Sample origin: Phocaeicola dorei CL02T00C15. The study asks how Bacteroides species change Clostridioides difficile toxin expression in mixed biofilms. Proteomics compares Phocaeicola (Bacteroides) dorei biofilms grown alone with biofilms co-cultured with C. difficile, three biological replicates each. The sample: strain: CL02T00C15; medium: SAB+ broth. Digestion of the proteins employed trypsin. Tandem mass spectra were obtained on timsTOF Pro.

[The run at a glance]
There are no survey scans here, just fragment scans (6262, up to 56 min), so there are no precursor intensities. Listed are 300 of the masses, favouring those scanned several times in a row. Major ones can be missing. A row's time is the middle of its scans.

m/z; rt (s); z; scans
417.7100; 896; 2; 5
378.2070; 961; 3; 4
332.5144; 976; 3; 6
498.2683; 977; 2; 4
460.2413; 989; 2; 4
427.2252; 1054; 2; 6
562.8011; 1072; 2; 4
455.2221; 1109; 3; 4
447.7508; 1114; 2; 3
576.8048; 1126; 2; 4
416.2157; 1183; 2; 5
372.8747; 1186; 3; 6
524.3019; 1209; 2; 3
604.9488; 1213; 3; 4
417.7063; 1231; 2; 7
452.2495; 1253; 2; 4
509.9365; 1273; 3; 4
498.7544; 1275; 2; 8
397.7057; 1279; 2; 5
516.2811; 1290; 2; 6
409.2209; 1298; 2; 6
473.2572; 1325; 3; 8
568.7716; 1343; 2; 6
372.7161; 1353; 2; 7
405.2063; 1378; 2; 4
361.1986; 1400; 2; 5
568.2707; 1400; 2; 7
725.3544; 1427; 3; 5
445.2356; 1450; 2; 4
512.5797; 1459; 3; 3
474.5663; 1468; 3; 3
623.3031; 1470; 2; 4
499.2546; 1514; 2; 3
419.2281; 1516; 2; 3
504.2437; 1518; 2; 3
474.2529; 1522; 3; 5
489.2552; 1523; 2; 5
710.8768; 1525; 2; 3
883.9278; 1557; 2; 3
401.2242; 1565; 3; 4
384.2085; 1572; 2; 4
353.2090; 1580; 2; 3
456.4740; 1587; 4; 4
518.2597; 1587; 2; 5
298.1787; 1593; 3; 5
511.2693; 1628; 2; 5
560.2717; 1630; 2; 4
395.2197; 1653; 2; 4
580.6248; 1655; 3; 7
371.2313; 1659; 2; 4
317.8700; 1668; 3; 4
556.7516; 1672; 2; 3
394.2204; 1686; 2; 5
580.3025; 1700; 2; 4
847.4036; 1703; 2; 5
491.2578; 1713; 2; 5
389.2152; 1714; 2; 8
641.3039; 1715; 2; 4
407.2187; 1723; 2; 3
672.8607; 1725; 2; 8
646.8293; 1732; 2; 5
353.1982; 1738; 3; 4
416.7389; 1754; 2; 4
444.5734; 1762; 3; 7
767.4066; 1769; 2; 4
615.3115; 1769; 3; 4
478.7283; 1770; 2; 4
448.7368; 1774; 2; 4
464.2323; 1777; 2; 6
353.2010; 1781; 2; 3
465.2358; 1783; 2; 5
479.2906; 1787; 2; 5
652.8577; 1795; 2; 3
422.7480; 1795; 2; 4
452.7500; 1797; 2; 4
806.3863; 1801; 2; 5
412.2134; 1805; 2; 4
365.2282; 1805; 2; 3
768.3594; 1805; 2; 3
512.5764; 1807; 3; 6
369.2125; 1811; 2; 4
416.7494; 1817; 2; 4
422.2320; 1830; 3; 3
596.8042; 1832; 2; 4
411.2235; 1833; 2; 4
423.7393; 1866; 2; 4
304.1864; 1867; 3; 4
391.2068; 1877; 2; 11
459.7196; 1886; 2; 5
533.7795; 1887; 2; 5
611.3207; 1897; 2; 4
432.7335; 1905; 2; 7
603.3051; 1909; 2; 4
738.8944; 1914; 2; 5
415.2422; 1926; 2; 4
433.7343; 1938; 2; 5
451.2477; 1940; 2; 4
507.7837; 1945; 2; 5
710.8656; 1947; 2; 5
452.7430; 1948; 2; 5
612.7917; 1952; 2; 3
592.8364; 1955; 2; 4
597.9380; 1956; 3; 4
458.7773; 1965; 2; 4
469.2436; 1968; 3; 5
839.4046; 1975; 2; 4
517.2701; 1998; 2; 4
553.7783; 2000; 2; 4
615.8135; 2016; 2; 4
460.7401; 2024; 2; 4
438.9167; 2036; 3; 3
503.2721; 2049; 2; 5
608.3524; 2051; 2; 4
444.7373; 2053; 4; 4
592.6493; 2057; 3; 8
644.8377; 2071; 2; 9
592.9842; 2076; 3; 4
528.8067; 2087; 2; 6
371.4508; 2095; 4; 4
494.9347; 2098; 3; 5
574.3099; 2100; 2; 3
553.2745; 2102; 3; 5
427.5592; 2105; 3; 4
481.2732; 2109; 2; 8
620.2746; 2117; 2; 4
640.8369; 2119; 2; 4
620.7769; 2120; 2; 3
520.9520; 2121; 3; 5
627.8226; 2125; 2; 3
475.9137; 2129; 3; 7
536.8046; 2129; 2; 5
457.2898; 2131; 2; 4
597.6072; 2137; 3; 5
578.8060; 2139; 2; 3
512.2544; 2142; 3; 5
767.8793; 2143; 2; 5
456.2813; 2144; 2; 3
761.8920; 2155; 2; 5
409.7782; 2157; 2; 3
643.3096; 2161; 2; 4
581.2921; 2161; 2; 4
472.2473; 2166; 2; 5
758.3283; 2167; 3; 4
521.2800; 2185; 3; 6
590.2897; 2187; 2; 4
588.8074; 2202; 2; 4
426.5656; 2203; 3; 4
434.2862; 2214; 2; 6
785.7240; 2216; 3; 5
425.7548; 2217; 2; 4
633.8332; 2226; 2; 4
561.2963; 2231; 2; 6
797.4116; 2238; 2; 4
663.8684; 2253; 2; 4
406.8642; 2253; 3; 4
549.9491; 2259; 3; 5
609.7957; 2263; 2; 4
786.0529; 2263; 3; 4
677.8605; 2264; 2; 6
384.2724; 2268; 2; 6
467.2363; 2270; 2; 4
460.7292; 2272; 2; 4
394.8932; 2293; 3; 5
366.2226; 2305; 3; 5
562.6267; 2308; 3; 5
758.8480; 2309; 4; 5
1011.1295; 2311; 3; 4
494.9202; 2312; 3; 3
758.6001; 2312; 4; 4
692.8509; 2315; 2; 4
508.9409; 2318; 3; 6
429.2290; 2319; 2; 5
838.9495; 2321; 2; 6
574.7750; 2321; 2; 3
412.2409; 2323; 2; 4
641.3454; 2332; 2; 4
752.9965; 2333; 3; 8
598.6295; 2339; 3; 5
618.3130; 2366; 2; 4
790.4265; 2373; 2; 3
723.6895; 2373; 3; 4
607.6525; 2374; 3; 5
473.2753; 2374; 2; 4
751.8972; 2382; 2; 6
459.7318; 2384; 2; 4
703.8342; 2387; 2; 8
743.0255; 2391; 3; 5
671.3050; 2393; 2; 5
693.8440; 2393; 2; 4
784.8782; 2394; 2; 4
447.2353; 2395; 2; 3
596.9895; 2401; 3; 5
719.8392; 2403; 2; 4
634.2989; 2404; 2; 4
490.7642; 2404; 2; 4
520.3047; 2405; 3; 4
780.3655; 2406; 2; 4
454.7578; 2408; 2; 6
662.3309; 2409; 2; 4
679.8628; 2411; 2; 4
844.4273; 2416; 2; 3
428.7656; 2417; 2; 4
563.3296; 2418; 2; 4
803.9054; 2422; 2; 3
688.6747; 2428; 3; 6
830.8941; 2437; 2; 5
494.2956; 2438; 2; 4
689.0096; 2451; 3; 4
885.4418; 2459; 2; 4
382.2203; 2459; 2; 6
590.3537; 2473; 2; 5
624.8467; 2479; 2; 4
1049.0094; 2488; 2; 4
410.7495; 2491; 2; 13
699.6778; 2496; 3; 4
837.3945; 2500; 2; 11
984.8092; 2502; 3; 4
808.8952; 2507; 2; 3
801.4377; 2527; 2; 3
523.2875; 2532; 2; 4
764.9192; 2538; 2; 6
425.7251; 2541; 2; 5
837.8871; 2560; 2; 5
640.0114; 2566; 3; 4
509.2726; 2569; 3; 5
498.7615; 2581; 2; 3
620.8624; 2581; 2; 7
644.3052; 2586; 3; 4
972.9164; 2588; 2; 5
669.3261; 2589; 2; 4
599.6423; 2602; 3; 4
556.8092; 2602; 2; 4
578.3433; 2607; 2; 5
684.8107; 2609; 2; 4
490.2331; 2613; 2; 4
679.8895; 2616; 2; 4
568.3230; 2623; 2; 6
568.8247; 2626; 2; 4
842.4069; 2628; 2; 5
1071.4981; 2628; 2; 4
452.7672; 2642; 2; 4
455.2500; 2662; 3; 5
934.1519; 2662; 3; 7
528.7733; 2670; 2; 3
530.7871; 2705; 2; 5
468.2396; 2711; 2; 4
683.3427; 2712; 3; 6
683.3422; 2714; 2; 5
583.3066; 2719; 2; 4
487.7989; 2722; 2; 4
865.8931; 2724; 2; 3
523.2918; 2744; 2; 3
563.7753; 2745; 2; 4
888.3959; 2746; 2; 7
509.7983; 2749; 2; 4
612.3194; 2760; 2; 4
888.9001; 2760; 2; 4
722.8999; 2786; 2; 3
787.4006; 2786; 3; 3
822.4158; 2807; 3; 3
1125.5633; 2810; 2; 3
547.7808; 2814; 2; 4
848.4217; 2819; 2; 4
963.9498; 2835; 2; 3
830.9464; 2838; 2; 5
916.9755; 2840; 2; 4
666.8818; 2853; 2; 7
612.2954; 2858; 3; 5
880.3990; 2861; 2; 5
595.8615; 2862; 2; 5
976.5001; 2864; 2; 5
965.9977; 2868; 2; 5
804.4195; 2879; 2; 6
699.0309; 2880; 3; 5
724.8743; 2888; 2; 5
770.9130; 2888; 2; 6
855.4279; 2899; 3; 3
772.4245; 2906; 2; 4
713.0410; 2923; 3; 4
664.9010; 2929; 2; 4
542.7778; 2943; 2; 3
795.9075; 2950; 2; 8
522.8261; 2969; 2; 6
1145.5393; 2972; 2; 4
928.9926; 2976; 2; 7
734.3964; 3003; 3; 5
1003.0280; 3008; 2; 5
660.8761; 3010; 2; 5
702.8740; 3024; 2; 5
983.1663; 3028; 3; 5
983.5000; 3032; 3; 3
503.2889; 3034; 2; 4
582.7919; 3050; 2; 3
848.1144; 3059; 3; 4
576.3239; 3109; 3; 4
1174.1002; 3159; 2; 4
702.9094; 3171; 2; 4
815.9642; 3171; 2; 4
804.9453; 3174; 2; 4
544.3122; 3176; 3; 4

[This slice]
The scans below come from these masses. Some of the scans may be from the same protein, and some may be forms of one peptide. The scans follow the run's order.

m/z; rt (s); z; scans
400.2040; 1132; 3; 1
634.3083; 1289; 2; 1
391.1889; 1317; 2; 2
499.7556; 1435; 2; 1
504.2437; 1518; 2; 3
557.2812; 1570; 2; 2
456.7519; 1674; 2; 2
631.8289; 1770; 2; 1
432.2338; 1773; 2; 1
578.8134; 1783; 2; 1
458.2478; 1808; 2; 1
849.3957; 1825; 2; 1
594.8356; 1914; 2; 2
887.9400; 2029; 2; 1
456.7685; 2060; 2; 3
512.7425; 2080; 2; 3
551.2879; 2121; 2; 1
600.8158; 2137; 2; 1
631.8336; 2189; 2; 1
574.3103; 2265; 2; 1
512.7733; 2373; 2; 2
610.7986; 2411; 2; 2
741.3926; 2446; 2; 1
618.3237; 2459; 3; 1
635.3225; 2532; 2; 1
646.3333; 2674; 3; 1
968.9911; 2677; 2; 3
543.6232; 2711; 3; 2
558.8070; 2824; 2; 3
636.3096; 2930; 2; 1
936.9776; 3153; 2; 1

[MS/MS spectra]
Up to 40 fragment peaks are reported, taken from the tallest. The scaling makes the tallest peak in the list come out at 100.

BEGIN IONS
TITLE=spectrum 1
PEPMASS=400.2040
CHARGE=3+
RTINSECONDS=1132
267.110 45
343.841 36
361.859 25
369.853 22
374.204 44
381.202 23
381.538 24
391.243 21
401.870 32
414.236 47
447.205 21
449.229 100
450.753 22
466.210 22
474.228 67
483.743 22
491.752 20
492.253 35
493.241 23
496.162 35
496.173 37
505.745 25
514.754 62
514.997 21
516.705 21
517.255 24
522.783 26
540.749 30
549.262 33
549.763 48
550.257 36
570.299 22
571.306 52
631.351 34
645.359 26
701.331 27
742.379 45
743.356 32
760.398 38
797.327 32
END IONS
Best match: GLMHENDVKR
How sure: high, 99%
What each peak is: 631.35 (y5), 760.40 (y6), 449.23 (y7^2), 514.75 (y8^2), 381.20 (y9^3), 797.33 (b7), 742.38 (y6-H2O), 505.75 (y8-H2O^2), 381.54 (y9^3 M+1)

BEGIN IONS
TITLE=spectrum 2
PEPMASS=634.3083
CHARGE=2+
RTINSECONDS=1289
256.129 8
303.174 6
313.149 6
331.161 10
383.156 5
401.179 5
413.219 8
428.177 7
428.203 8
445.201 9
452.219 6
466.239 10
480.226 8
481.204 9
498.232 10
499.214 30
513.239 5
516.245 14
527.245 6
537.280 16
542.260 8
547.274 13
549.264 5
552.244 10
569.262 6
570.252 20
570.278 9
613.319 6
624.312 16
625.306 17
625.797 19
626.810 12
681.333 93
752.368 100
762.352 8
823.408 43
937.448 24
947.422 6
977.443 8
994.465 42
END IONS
Best match: SSVGNAAGSAYQR
How sure: high, 99%
What each peak is: 303.17 (y2), 466.24 (y3), 537.28 (y4), 624.31 (y5), 681.33 (y6), 752.37 (y7), 823.41 (y8), 937.45 (y9), 994.47 (y10), 547.27 (y11^2), 331.16 (b4), 445.20 (b5), 516.25 (b6), 977.44 (y10-NH3), 256.13 (b3-H2O), 313.15 (b4-H2O), 428.18 (b5-NH3), 498.23 (b6-H2O), 499.21 (b6-NH3), 569.26 (b7-H2O), 570.25 (b7-NH3), 947.42 (b11-H2O), 625.31 (prec-H2O^2), 625.80 (prec-NH3^2)

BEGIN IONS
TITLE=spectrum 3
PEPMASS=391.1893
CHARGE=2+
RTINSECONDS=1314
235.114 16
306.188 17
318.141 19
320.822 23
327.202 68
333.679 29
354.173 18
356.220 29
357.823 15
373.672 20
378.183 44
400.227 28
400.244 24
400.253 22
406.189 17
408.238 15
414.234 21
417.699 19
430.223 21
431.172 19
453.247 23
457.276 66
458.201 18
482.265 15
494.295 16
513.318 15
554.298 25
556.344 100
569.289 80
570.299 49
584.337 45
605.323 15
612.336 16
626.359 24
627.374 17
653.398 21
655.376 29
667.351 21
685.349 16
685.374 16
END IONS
Best match: DPSFTSK
How sure: fairly high, 90%
What each peak is: 482.27 (y4), 569.29 (y5), 333.68 (y6^2)

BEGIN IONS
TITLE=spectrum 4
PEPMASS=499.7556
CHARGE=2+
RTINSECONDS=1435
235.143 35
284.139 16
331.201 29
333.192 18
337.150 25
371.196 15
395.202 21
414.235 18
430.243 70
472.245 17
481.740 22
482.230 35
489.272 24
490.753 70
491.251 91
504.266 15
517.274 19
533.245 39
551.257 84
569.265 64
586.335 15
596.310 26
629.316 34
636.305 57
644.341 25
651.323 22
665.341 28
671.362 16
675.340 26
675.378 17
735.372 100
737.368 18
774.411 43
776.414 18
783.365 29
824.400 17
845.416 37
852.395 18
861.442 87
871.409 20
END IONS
Best match: HSVASSPWK
How sure: high, 99%
What each peak is: 333.19 (y2), 430.24 (y3), 517.27 (y4), 675.34 (y6), 774.41 (y7), 861.44 (y8), 395.20 (b4), 482.23 (b5), 569.27 (b6), 852.40 (b8), 551.26 (b6-H2O), 824.40 (a8), 490.75 (prec-H2O^2), 284.14 (int(PW))

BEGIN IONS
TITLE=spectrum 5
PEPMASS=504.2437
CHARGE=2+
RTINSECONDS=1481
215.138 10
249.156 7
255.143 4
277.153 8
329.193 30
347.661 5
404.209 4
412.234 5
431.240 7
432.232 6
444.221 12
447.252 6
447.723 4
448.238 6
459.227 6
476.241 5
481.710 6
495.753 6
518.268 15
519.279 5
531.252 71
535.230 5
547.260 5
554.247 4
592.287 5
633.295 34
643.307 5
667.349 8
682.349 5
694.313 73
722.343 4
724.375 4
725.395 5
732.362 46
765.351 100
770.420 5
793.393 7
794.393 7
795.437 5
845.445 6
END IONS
Best match: EIAYSDGPR
How sure: high, 99%
What each peak is: 329.19 (y3), 444.22 (y4), 531.25 (y5), 694.31 (y6), 347.66 (y6^2), 765.35 (y7), 255.14 (y2-NH3), 459.23 (b4-H2O), 215.14 (a2)

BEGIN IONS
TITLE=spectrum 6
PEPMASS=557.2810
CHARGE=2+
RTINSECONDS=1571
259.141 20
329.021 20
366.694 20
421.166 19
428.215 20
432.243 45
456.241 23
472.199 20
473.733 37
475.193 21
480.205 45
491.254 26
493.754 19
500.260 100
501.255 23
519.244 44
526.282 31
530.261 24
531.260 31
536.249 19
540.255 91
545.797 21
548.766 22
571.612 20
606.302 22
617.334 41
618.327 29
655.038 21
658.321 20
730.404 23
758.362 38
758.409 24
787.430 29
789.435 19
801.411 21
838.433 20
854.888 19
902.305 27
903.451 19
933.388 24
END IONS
Best match: NPDGLNAAVDK
How sure: high, 99%
What each peak is: 432.24 (y4), 617.33 (y6), 730.40 (y7), 787.43 (y8), 500.26 (y10^2), 491.25 (y10-H2O^2), 480.21 (b5-NH3), 548.77 (prec-NH3^2)

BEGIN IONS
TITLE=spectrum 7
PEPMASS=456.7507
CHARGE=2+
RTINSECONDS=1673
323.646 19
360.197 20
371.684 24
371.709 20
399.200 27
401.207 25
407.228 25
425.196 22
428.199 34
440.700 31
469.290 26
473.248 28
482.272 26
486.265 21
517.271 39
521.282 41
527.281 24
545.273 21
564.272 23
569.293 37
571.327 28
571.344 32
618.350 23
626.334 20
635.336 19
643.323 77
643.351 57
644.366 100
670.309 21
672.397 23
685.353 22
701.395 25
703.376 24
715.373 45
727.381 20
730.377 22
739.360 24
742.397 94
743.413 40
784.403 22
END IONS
Best match: GLVMIHDK
How sure: fairly high, 90%
What each peak is: 399.20 (y3), 643.32 (y5), 742.40 (y6)

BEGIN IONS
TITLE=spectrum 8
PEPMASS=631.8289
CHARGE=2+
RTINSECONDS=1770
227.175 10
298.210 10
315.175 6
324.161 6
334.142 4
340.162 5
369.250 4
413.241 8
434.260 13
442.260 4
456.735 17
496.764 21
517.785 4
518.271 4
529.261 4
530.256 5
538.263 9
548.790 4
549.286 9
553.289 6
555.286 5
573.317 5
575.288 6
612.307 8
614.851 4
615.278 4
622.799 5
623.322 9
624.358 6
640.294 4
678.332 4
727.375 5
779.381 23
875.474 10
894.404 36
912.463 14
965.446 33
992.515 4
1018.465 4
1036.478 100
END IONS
Best match: LIAADTEDSSLK
How sure: high, 99%
What each peak is: 434.26 (y4), 549.29 (y5), 678.33 (y6), 779.38 (y7), 894.40 (y8), 965.45 (y9), 1036.48 (y10), 575.29 (y11^2), 227.18 (b2), 298.21 (b3), 369.25 (b4), 1018.47 (y10-H2O), 623.32 (prec-NH3^2)

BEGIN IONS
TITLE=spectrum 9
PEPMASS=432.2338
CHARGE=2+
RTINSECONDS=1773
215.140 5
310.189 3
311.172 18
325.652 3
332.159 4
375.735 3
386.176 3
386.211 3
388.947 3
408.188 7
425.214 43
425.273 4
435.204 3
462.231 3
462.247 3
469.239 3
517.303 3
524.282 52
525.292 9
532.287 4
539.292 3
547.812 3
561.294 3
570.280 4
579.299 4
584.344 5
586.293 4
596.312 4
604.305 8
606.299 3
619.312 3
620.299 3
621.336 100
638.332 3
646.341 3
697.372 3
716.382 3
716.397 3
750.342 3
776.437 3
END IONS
Best match: ELPVYSR
How sure: fairly high, 95%
What each peak is: 425.21 (y3), 524.28 (y4), 621.34 (y5), 311.17 (y5^2), 408.19 (y3-NH3), 604.31 (y5-NH3), 716.40 (y6-H2O), 215.14 (a2)

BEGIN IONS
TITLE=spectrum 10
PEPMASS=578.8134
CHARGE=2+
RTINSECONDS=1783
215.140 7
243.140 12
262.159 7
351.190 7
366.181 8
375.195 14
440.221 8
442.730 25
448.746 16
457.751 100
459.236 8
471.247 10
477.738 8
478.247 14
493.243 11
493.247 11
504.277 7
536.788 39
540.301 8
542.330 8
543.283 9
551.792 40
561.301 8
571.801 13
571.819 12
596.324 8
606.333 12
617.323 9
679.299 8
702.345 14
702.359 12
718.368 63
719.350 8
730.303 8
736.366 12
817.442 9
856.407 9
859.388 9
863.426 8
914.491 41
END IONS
Best match: LEPVTEINNK
How sure: high, 99%
What each peak is: 375.20 (y3), 617.32 (y5), 718.37 (y6), 817.44 (y7), 914.49 (y8), 457.75 (y8^2), 540.30 (b5), 471.25 (y4-NH3), 448.75 (y8-H2O^2), 215.14 (a2)

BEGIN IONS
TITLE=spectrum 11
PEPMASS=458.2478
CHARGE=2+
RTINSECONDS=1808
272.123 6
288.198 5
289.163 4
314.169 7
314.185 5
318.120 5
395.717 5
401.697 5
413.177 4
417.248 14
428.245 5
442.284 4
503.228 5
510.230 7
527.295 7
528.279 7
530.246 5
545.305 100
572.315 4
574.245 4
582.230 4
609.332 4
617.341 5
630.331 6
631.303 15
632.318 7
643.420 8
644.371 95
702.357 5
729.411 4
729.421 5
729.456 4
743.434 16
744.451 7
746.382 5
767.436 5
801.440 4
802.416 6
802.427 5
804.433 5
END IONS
Best match: GDVVQELR
How sure: high, 99%
What each peak is: 288.20 (y2), 417.25 (y3), 545.31 (y4), 644.37 (y5), 743.43 (y6), 272.12 (b3), 527.30 (y4-H2O), 528.28 (y4-NH3), 314.17 (int(DVV))

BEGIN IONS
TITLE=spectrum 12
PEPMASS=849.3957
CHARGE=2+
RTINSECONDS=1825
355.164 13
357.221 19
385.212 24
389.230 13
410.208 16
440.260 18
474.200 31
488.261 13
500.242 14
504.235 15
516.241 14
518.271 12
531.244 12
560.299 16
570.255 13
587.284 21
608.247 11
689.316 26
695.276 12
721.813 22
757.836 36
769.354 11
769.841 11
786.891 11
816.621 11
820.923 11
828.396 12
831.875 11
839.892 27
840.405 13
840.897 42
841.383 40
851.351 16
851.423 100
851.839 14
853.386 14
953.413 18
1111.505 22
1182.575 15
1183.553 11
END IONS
Best match: AIAEMAGTTYGQDNQK
How sure: fairly high, 90%
What each peak is: 504.24 (y4), 689.32 (y6), 953.41 (y8), 1111.51 (y10), 721.81 (y13^2), 385.21 (b4), 516.24 (b5), 587.28 (b6), 828.40 (b9-H2O), 840.41 (prec-H2O^2), 840.90 (prec-NH3^2)

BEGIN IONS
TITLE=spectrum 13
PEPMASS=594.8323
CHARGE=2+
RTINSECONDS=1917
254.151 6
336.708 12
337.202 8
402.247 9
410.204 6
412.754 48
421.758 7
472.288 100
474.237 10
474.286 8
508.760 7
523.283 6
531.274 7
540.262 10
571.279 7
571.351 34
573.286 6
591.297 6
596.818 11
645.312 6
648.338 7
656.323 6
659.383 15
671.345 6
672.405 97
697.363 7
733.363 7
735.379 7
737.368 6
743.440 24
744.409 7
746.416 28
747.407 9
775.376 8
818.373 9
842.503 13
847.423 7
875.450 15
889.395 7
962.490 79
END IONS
Best match: IISESSVAAGVR
How sure: fairly high, 90%
What each peak is: 402.25 (y4), 659.38 (y7), 746.42 (y8), 875.45 (y9), 962.49 (y10)

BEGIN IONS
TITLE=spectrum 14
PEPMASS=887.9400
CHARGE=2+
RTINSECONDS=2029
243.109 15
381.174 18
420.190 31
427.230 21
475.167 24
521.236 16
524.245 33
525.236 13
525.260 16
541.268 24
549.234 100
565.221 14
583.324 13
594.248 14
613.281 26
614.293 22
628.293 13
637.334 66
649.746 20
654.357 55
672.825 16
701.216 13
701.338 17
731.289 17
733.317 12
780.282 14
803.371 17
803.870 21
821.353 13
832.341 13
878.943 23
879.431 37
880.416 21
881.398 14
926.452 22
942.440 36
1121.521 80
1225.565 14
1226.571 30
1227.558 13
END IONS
Best match: QNIANLPAGNDYSQAAK
How sure: fairly high, 90%
What each peak is: 1121.52 (y11), 243.11 (b2), 427.23 (b4), 541.27 (b5), 654.36 (b6), 701.34 (y14-H2O^2), 524.25 (b5-NH3), 637.33 (b6-NH3), 879.43 (prec-NH3^2)

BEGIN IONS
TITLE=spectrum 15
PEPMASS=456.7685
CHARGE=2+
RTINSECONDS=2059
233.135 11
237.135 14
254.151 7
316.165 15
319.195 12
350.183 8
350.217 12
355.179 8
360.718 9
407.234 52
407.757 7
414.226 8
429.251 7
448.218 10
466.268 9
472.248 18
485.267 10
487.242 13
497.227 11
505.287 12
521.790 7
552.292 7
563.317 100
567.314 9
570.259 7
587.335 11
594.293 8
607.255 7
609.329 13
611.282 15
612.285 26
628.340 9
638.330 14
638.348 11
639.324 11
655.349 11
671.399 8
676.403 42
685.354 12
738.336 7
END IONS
Best match: VHIPFATK
How sure: high, 99%
What each peak is: 319.20 (y3), 466.27 (y4), 563.32 (y5), 676.40 (y6), 407.23 (y7^2), 237.14 (b2), 350.22 (b3), 316.17 (int(PFA)), 429.25 (int(IPFA))

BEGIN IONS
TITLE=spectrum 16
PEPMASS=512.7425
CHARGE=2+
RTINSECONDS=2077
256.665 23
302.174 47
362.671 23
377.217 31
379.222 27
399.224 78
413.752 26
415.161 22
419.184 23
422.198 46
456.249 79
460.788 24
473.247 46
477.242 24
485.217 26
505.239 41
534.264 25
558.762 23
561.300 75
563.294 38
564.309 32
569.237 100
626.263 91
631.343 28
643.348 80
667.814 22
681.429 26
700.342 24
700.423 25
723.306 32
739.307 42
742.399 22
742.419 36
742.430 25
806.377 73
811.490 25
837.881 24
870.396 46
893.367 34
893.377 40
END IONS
Best match: no peptide assigned

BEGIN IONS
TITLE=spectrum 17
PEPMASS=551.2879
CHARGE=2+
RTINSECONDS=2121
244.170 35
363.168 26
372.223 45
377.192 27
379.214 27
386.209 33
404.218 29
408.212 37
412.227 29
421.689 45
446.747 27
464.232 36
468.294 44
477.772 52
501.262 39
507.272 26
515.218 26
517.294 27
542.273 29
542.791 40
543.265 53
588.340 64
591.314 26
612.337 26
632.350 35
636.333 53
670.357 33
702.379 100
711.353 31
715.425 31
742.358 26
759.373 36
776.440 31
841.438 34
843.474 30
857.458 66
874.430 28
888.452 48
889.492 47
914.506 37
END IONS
Best match: VNWNAIEQK
How sure: high, 99%
What each peak is: 404.22 (y3), 517.29 (y4), 588.34 (y5), 702.38 (y6), 888.45 (y7), 386.21 (y3-H2O), 542.27 (prec-H2O^2)

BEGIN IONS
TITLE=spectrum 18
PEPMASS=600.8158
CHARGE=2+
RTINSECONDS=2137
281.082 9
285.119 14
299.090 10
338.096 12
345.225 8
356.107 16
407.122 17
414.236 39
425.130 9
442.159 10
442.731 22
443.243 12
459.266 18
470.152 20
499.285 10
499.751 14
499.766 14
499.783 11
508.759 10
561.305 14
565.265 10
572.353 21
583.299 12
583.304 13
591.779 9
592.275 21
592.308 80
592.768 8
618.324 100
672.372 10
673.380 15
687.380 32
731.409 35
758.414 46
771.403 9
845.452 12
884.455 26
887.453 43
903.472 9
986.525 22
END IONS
Best match: AEIEALNVADR
How sure: fairly high, 90%
What each peak is: 687.38 (y6), 758.41 (y7), 887.45 (y8), 592.31 (prec-NH3^2)

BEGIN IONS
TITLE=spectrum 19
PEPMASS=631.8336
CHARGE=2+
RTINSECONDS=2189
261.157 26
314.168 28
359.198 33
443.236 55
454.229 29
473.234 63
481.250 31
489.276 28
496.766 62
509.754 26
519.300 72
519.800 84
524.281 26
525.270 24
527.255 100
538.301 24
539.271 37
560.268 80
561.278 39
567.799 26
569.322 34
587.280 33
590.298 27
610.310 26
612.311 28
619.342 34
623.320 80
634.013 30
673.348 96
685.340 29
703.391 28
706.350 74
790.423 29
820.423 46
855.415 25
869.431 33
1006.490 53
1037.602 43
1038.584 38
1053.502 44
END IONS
Best match: KQWFLSPDNK
How sure: high, 99%
What each peak is: 261.16 (y2), 473.23 (y4), 560.27 (y5), 673.35 (y6), 820.42 (y7), 1006.49 (y8), 443.24 (b3), 590.30 (b4), 703.39 (b5), 790.42 (b6), 623.32 (prec-NH3^2)

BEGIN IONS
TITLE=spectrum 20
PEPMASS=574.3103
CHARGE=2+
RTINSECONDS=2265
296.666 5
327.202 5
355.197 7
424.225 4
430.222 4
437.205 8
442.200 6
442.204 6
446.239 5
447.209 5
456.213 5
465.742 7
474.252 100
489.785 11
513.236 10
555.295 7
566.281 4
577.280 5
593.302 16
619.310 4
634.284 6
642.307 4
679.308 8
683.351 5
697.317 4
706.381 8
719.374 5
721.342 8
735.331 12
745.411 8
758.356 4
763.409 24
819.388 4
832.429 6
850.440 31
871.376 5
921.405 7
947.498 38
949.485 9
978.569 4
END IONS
Best match: SIPSGIFQGNK
How sure: high, 99%
What each peak is: 446.24 (y4), 593.30 (y5), 706.38 (y6), 763.41 (y7), 850.44 (y8), 947.50 (y9), 474.25 (y9^2), 832.43 (y8-H2O), 465.74 (y9-NH3^2), 424.23 (b5-H2O), 355.20 (int(IPSG))

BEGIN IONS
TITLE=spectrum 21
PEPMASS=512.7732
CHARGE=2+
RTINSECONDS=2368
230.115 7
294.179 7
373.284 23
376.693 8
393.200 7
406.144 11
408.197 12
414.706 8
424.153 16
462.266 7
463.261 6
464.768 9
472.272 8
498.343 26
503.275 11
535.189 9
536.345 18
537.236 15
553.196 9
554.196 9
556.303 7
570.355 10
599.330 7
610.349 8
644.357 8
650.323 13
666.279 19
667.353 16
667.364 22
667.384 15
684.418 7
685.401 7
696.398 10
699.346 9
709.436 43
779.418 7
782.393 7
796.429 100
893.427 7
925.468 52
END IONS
Best match: VEEMYLIK
How sure: high, 99%
What each peak is: 373.28 (y3), 536.35 (y4), 667.38 (y5), 796.43 (y6), 925.47 (y7), 406.14 (int(EMY-H2O)), 408.20 (int(MYL)), 424.15 (int(EMY)), 537.24 (int(EMYL)), 553.20 (int(EEMY))

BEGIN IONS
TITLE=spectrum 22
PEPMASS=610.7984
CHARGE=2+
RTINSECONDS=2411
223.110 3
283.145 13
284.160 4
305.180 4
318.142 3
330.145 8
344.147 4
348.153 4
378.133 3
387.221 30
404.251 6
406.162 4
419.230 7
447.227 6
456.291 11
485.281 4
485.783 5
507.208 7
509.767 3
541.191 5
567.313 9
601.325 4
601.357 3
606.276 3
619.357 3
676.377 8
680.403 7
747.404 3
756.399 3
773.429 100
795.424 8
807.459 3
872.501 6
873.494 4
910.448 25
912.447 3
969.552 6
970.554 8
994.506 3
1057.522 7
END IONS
Best match: YFDDIYVASK
How sure: high, 99%
What each peak is: 305.18 (y3), 404.25 (y4), 567.31 (y5), 284.16 (y5^2), 680.40 (y6), 795.42 (y7), 910.45 (y8), 1057.52 (y9), 541.19 (b4), 387.22 (y4-NH3), 283.15 (a2), 344.15 (int(DDI)), 507.21 (int(DDIY))
Another precursor seems to contribute: YSPVPGYPALR [z=2] - 348.15 (b3), 456.29 (y4), 619.36 (y5), 676.38 (y6), 773.43 (y7), 872.50 (y8), 969.55 (y9)

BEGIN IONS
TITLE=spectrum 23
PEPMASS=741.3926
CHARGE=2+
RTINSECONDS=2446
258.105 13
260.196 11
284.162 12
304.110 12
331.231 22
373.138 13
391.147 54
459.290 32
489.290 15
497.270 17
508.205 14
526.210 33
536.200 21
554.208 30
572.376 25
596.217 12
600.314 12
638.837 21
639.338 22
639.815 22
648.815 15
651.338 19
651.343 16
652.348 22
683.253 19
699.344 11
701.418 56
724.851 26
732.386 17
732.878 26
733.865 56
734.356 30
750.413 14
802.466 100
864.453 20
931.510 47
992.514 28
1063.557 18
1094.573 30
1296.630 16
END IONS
Best match: LGFTAQNVYNQVK
How sure: fairly high, 90%
What each peak is: 651.34 (y5), 750.41 (y6), 864.45 (y7), 992.51 (y8), 1063.56 (y9), 600.31 (b6-H2O), 732.39 (prec-H2O^2), 732.88 (prec-NH3^2)

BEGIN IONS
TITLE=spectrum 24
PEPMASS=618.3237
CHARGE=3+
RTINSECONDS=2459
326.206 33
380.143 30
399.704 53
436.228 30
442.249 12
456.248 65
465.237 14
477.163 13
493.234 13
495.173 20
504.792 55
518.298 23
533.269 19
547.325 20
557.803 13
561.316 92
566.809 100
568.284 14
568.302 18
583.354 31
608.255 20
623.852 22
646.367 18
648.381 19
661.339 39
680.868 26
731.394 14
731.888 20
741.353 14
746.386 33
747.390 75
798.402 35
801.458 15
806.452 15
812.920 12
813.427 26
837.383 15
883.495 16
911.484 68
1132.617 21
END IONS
Best match: LDYTDLPGATGTTFRPK
How sure: high, 99%
What each peak is: 547.33 (y4), 648.38 (y5), 806.45 (y7), 1132.62 (y11), 566.81 (y11^2), 680.87 (y13^2), 731.39 (y14^2), 812.92 (y15^2), 493.23 (b4), 608.26 (b5), 557.80 (y11-H2O^2), 465.24 (a4), 380.14 (int(DYT)), 495.17 (int(DYTD))

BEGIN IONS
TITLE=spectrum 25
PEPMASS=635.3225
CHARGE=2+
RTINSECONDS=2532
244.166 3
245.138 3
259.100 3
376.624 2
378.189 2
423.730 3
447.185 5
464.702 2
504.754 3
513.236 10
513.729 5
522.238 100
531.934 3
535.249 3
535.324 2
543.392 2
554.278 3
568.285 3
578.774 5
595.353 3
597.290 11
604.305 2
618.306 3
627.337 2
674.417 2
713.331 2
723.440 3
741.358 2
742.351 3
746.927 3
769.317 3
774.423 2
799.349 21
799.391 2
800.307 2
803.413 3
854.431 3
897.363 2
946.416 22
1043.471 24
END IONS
Best match: LLPFSDSYAEK
How sure: high, 99%
What each peak is: 597.29 (y5), 799.35 (y7), 946.42 (y8), 1043.47 (y9), 522.24 (y9^2), 578.77 (y10^2), 464.70 (y8-H2O^2), 513.24 (y9-H2O^2), 513.73 (y9-NH3^2), 447.19 (int(PFSD))

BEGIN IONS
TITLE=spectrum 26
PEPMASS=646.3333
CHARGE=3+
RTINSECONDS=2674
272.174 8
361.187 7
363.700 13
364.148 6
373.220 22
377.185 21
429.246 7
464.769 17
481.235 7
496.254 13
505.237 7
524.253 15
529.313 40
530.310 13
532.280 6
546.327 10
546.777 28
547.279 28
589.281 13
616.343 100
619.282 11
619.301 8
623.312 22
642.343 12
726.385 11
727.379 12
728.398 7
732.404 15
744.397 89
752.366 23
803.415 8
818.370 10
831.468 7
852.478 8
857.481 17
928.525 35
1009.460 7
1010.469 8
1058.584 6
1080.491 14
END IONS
Best match: YVNFVEEQAIQSGVTPR
How sure: high, 99%
What each peak is: 272.17 (y2), 373.22 (y3), 529.31 (y5), 616.34 (y6), 744.40 (y7), 857.48 (y8), 429.25 (y8^2), 928.53 (y9), 464.77 (y9^2), 377.19 (b3), 524.25 (b4), 623.31 (b5), 752.37 (b6), 1009.46 (b8), 1080.49 (b9), 726.39 (y7-H2O), 727.38 (y7-NH3), 363.70 (y7-H2O^2), 496.25 (a4), 361.19 (int(VNF)), 1010.47 (b8 M+1)

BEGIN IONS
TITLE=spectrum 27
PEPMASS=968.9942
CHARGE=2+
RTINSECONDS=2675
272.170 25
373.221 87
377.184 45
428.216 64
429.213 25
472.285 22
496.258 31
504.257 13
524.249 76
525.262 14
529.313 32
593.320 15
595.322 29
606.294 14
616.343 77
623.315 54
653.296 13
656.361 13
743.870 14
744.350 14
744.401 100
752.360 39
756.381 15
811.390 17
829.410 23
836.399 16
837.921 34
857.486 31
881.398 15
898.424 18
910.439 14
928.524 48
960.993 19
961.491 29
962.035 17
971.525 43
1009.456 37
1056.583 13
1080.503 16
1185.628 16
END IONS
Same neutral mass as scan 26, at another charge and at about the same time. Shared peaks include that scan's b9, y2, y3, y5, y6, y7, y8 and y9.
Best match: YVNFVEEQAIQSGVTPR
How sure: high, 99%
What each peak is: 272.17 (y2), 373.22 (y3), 472.29 (y4), 529.31 (y5), 616.34 (y6), 744.40 (y7), 857.49 (y8), 928.52 (y9), 1056.58 (y10), 1185.63 (y11), 593.32 (y11^2), 837.92 (y15^2), 377.18 (b3), 524.25 (b4), 623.32 (b5), 752.36 (b6), 881.40 (b7), 1009.46 (b8), 1080.50 (b9), 829.41 (y15-NH3^2), 606.29 (b5-NH3), 496.26 (a4), 595.32 (a5)

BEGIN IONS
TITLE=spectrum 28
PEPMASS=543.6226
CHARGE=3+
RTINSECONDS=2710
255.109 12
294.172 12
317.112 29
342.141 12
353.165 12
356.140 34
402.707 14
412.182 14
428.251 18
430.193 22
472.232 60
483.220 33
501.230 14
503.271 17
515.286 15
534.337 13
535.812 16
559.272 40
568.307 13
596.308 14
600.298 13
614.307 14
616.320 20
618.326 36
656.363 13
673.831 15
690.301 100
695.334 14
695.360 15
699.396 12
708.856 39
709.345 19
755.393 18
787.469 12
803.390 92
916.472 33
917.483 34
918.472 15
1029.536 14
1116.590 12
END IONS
Best match: none found

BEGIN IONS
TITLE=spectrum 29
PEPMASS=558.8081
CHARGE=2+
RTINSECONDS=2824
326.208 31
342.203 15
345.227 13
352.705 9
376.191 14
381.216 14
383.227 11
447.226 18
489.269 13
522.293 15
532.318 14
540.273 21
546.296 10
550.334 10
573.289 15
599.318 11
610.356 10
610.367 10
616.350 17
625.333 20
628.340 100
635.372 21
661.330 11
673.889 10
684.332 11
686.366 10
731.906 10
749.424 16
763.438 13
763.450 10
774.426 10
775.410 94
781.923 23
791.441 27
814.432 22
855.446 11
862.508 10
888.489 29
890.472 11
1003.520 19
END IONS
Best match: IDLFAPDGIR
How sure: high, 99%
What each peak is: 345.23 (y3), 628.34 (y6), 775.41 (y7), 888.49 (y8), 1003.52 (y9), 342.20 (b3), 489.27 (b4), 540.27 (y5-NH3), 447.23 (int(DLFA))

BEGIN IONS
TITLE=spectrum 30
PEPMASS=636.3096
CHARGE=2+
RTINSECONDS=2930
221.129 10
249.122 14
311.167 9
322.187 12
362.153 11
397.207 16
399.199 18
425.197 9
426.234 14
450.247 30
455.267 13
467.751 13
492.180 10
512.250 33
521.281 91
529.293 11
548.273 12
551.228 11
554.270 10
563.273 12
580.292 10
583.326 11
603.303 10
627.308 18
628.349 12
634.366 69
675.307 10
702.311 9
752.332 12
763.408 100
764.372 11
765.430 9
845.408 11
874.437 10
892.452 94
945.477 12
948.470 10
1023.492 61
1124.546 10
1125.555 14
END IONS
Best match: FTMEELAQFR
How sure: high, 99%
What each peak is: 322.19 (y2), 450.25 (y3), 521.28 (y4), 634.37 (y5), 763.41 (y6), 892.45 (y7), 1023.49 (y8), 512.25 (y8^2), 1124.55 (y9), 249.12 (b2), 874.44 (y7-H2O), 362.15 (b3-H2O), 221.13 (a2), 627.31 (prec-H2O^2), 1125.56 (y9 M+1)

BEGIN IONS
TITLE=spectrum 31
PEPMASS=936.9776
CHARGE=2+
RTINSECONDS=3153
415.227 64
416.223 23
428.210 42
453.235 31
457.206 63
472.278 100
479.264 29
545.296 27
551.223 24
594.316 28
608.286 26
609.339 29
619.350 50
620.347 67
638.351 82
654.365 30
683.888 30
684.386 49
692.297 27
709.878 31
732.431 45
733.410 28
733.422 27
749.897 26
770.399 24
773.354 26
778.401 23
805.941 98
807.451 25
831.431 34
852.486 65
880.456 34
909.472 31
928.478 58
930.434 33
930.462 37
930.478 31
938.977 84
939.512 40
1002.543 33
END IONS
Best match: NLGGDPTNPFQIFPEVK
How sure: fairly high, 90%
What each peak is: 472.28 (y4), 619.35 (y5), 732.43 (y6), 457.21 (b5), 928.48 (prec-NH3^2)

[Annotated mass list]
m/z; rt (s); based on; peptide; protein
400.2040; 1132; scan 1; GLMHENDVKR; alpha-L-fucosidase (A0AA95KNX1)
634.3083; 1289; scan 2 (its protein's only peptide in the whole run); SSVGNAAGSAYQR; Vitellogenin II (A0AA37KKB3) (rests on one peptide)
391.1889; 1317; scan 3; DPSFTSK; RagB/SusD family nutrient uptake outer membrane protein (A0A6L3J5M7)
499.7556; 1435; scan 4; HSVASSPWK; alpha-L-fucosidase (A0AA95KNX1)
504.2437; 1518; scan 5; EIAYSDGPR; GGGtGRT protein (A0A076J6W1)
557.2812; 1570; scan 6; NPDGLNAAVDK; alaS
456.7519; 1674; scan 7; GLVMIHDK; Lipoprotein (A0AAE4LYW5)
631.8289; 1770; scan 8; LIAADTEDSSLK; RagB/SusD family nutrient uptake outer membrane protein (A0A6L3J5M7)
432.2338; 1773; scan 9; ELPVYSR; Lipoprotein (A0AAE4LYW5)
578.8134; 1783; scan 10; LEPVTEINNK; alpha-L-fucosidase (A0AA95KNX1)
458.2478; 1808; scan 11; GDVVQELR; alpha-L-fucosidase (A0AA95KNX1)
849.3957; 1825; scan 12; AIAEMAGTTYGQDNQK; alaS
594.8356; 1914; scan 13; IISESSVAAGVR; alaS
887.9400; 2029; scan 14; QNIANLPAGNDYSQAAK; transketolase (A0A4R4GKU8)
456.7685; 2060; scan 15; VHIPFATK; Lipoprotein (A0AAE4LYW5)
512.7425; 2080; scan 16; not assigned; -
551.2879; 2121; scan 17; VNWNAIEQK; transketolase (A0A4R4GKU8)
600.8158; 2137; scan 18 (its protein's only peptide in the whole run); AEIEALNVADR; DUF5045 domain-containing protein (A0AB35C4A2) (rests on one peptide)
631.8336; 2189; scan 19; KQWFLSPDNK; RagB/SusD family nutrient uptake outer membrane protein (A0A6L3J5M7)
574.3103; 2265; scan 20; SIPSGIFQGNK; purA
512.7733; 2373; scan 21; VEEMYLIK; RagB/SusD family nutrient uptake outer membrane protein (A0A6L3J5M7)
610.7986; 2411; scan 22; YFDDIYVASK; Lipoprotein (A0AAE4LYW5)
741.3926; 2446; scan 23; LGFTAQNVYNQVK; transketolase (A0A4R4GKU8)
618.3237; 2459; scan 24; LDYTDLPGATGTTFRPK; Lipoprotein (A0AAE4LYW5)
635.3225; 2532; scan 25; LLPFSDSYAEK; alpha-L-fucosidase (A0AA95KNX1)
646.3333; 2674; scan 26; YVNFVEEQAIQSGVTPR; Lipoprotein (A0AAE4LYW5)
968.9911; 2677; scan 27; YVNFVEEQAIQSGVTPR; Lipoprotein (A0AAE4LYW5)
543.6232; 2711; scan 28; not assigned; -
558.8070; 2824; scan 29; IDLFAPDGIR; Lipoprotein (A0AAE4LYW5)
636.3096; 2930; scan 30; FTMEELAQFR; transketolase (A0A4R4GKU8)
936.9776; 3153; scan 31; NLGGDPTNPFQIFPEVK; transketolase (A0A4R4GKU8)

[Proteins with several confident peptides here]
- Scans 1, 4, 10, 11 and 25: 5 peptides of alpha-L-fucosidase (QNN11_22620, A0AA95KNX1). These scans cover residues 127-135, 139-146, 350-359, 443-453 and 597-606 of its 619 residues.
- Scans 3, 8, 19 and 21: 4 peptides of RagB/SusD family nutrient uptake outer membrane protein (F2Z07_07120, A0A6L3J5M7). These scans cover residues 137-148, 344-353, 402-409 and 435-441 of its 528 residues.
- Scans 6, 12 and 13: 3 peptides of Alanine--tRNA ligase (alaS, A0A5C6L766). These scans cover residues 265-280, 681-692 and 855-865 of its 872 residues.
- Scans 7, 9, 15, 22, 24, 26, 27 and 29: 7 peptides of Lipoprotein (RVH45_23635, A0AAE4LYW5). These scans cover residues 133-140, 341-347, 359-368, 404-420, 529-536, 538-554 and 589-598 of its 691 residues.
- Scans 14, 17, 23, 30 and 31: 5 peptides of transketolase (E1I98_10425, A0A4R4GKU8). These scans cover residues 84-93, 278-294, 340-348, 529-545 and 654-666 of its 670 residues.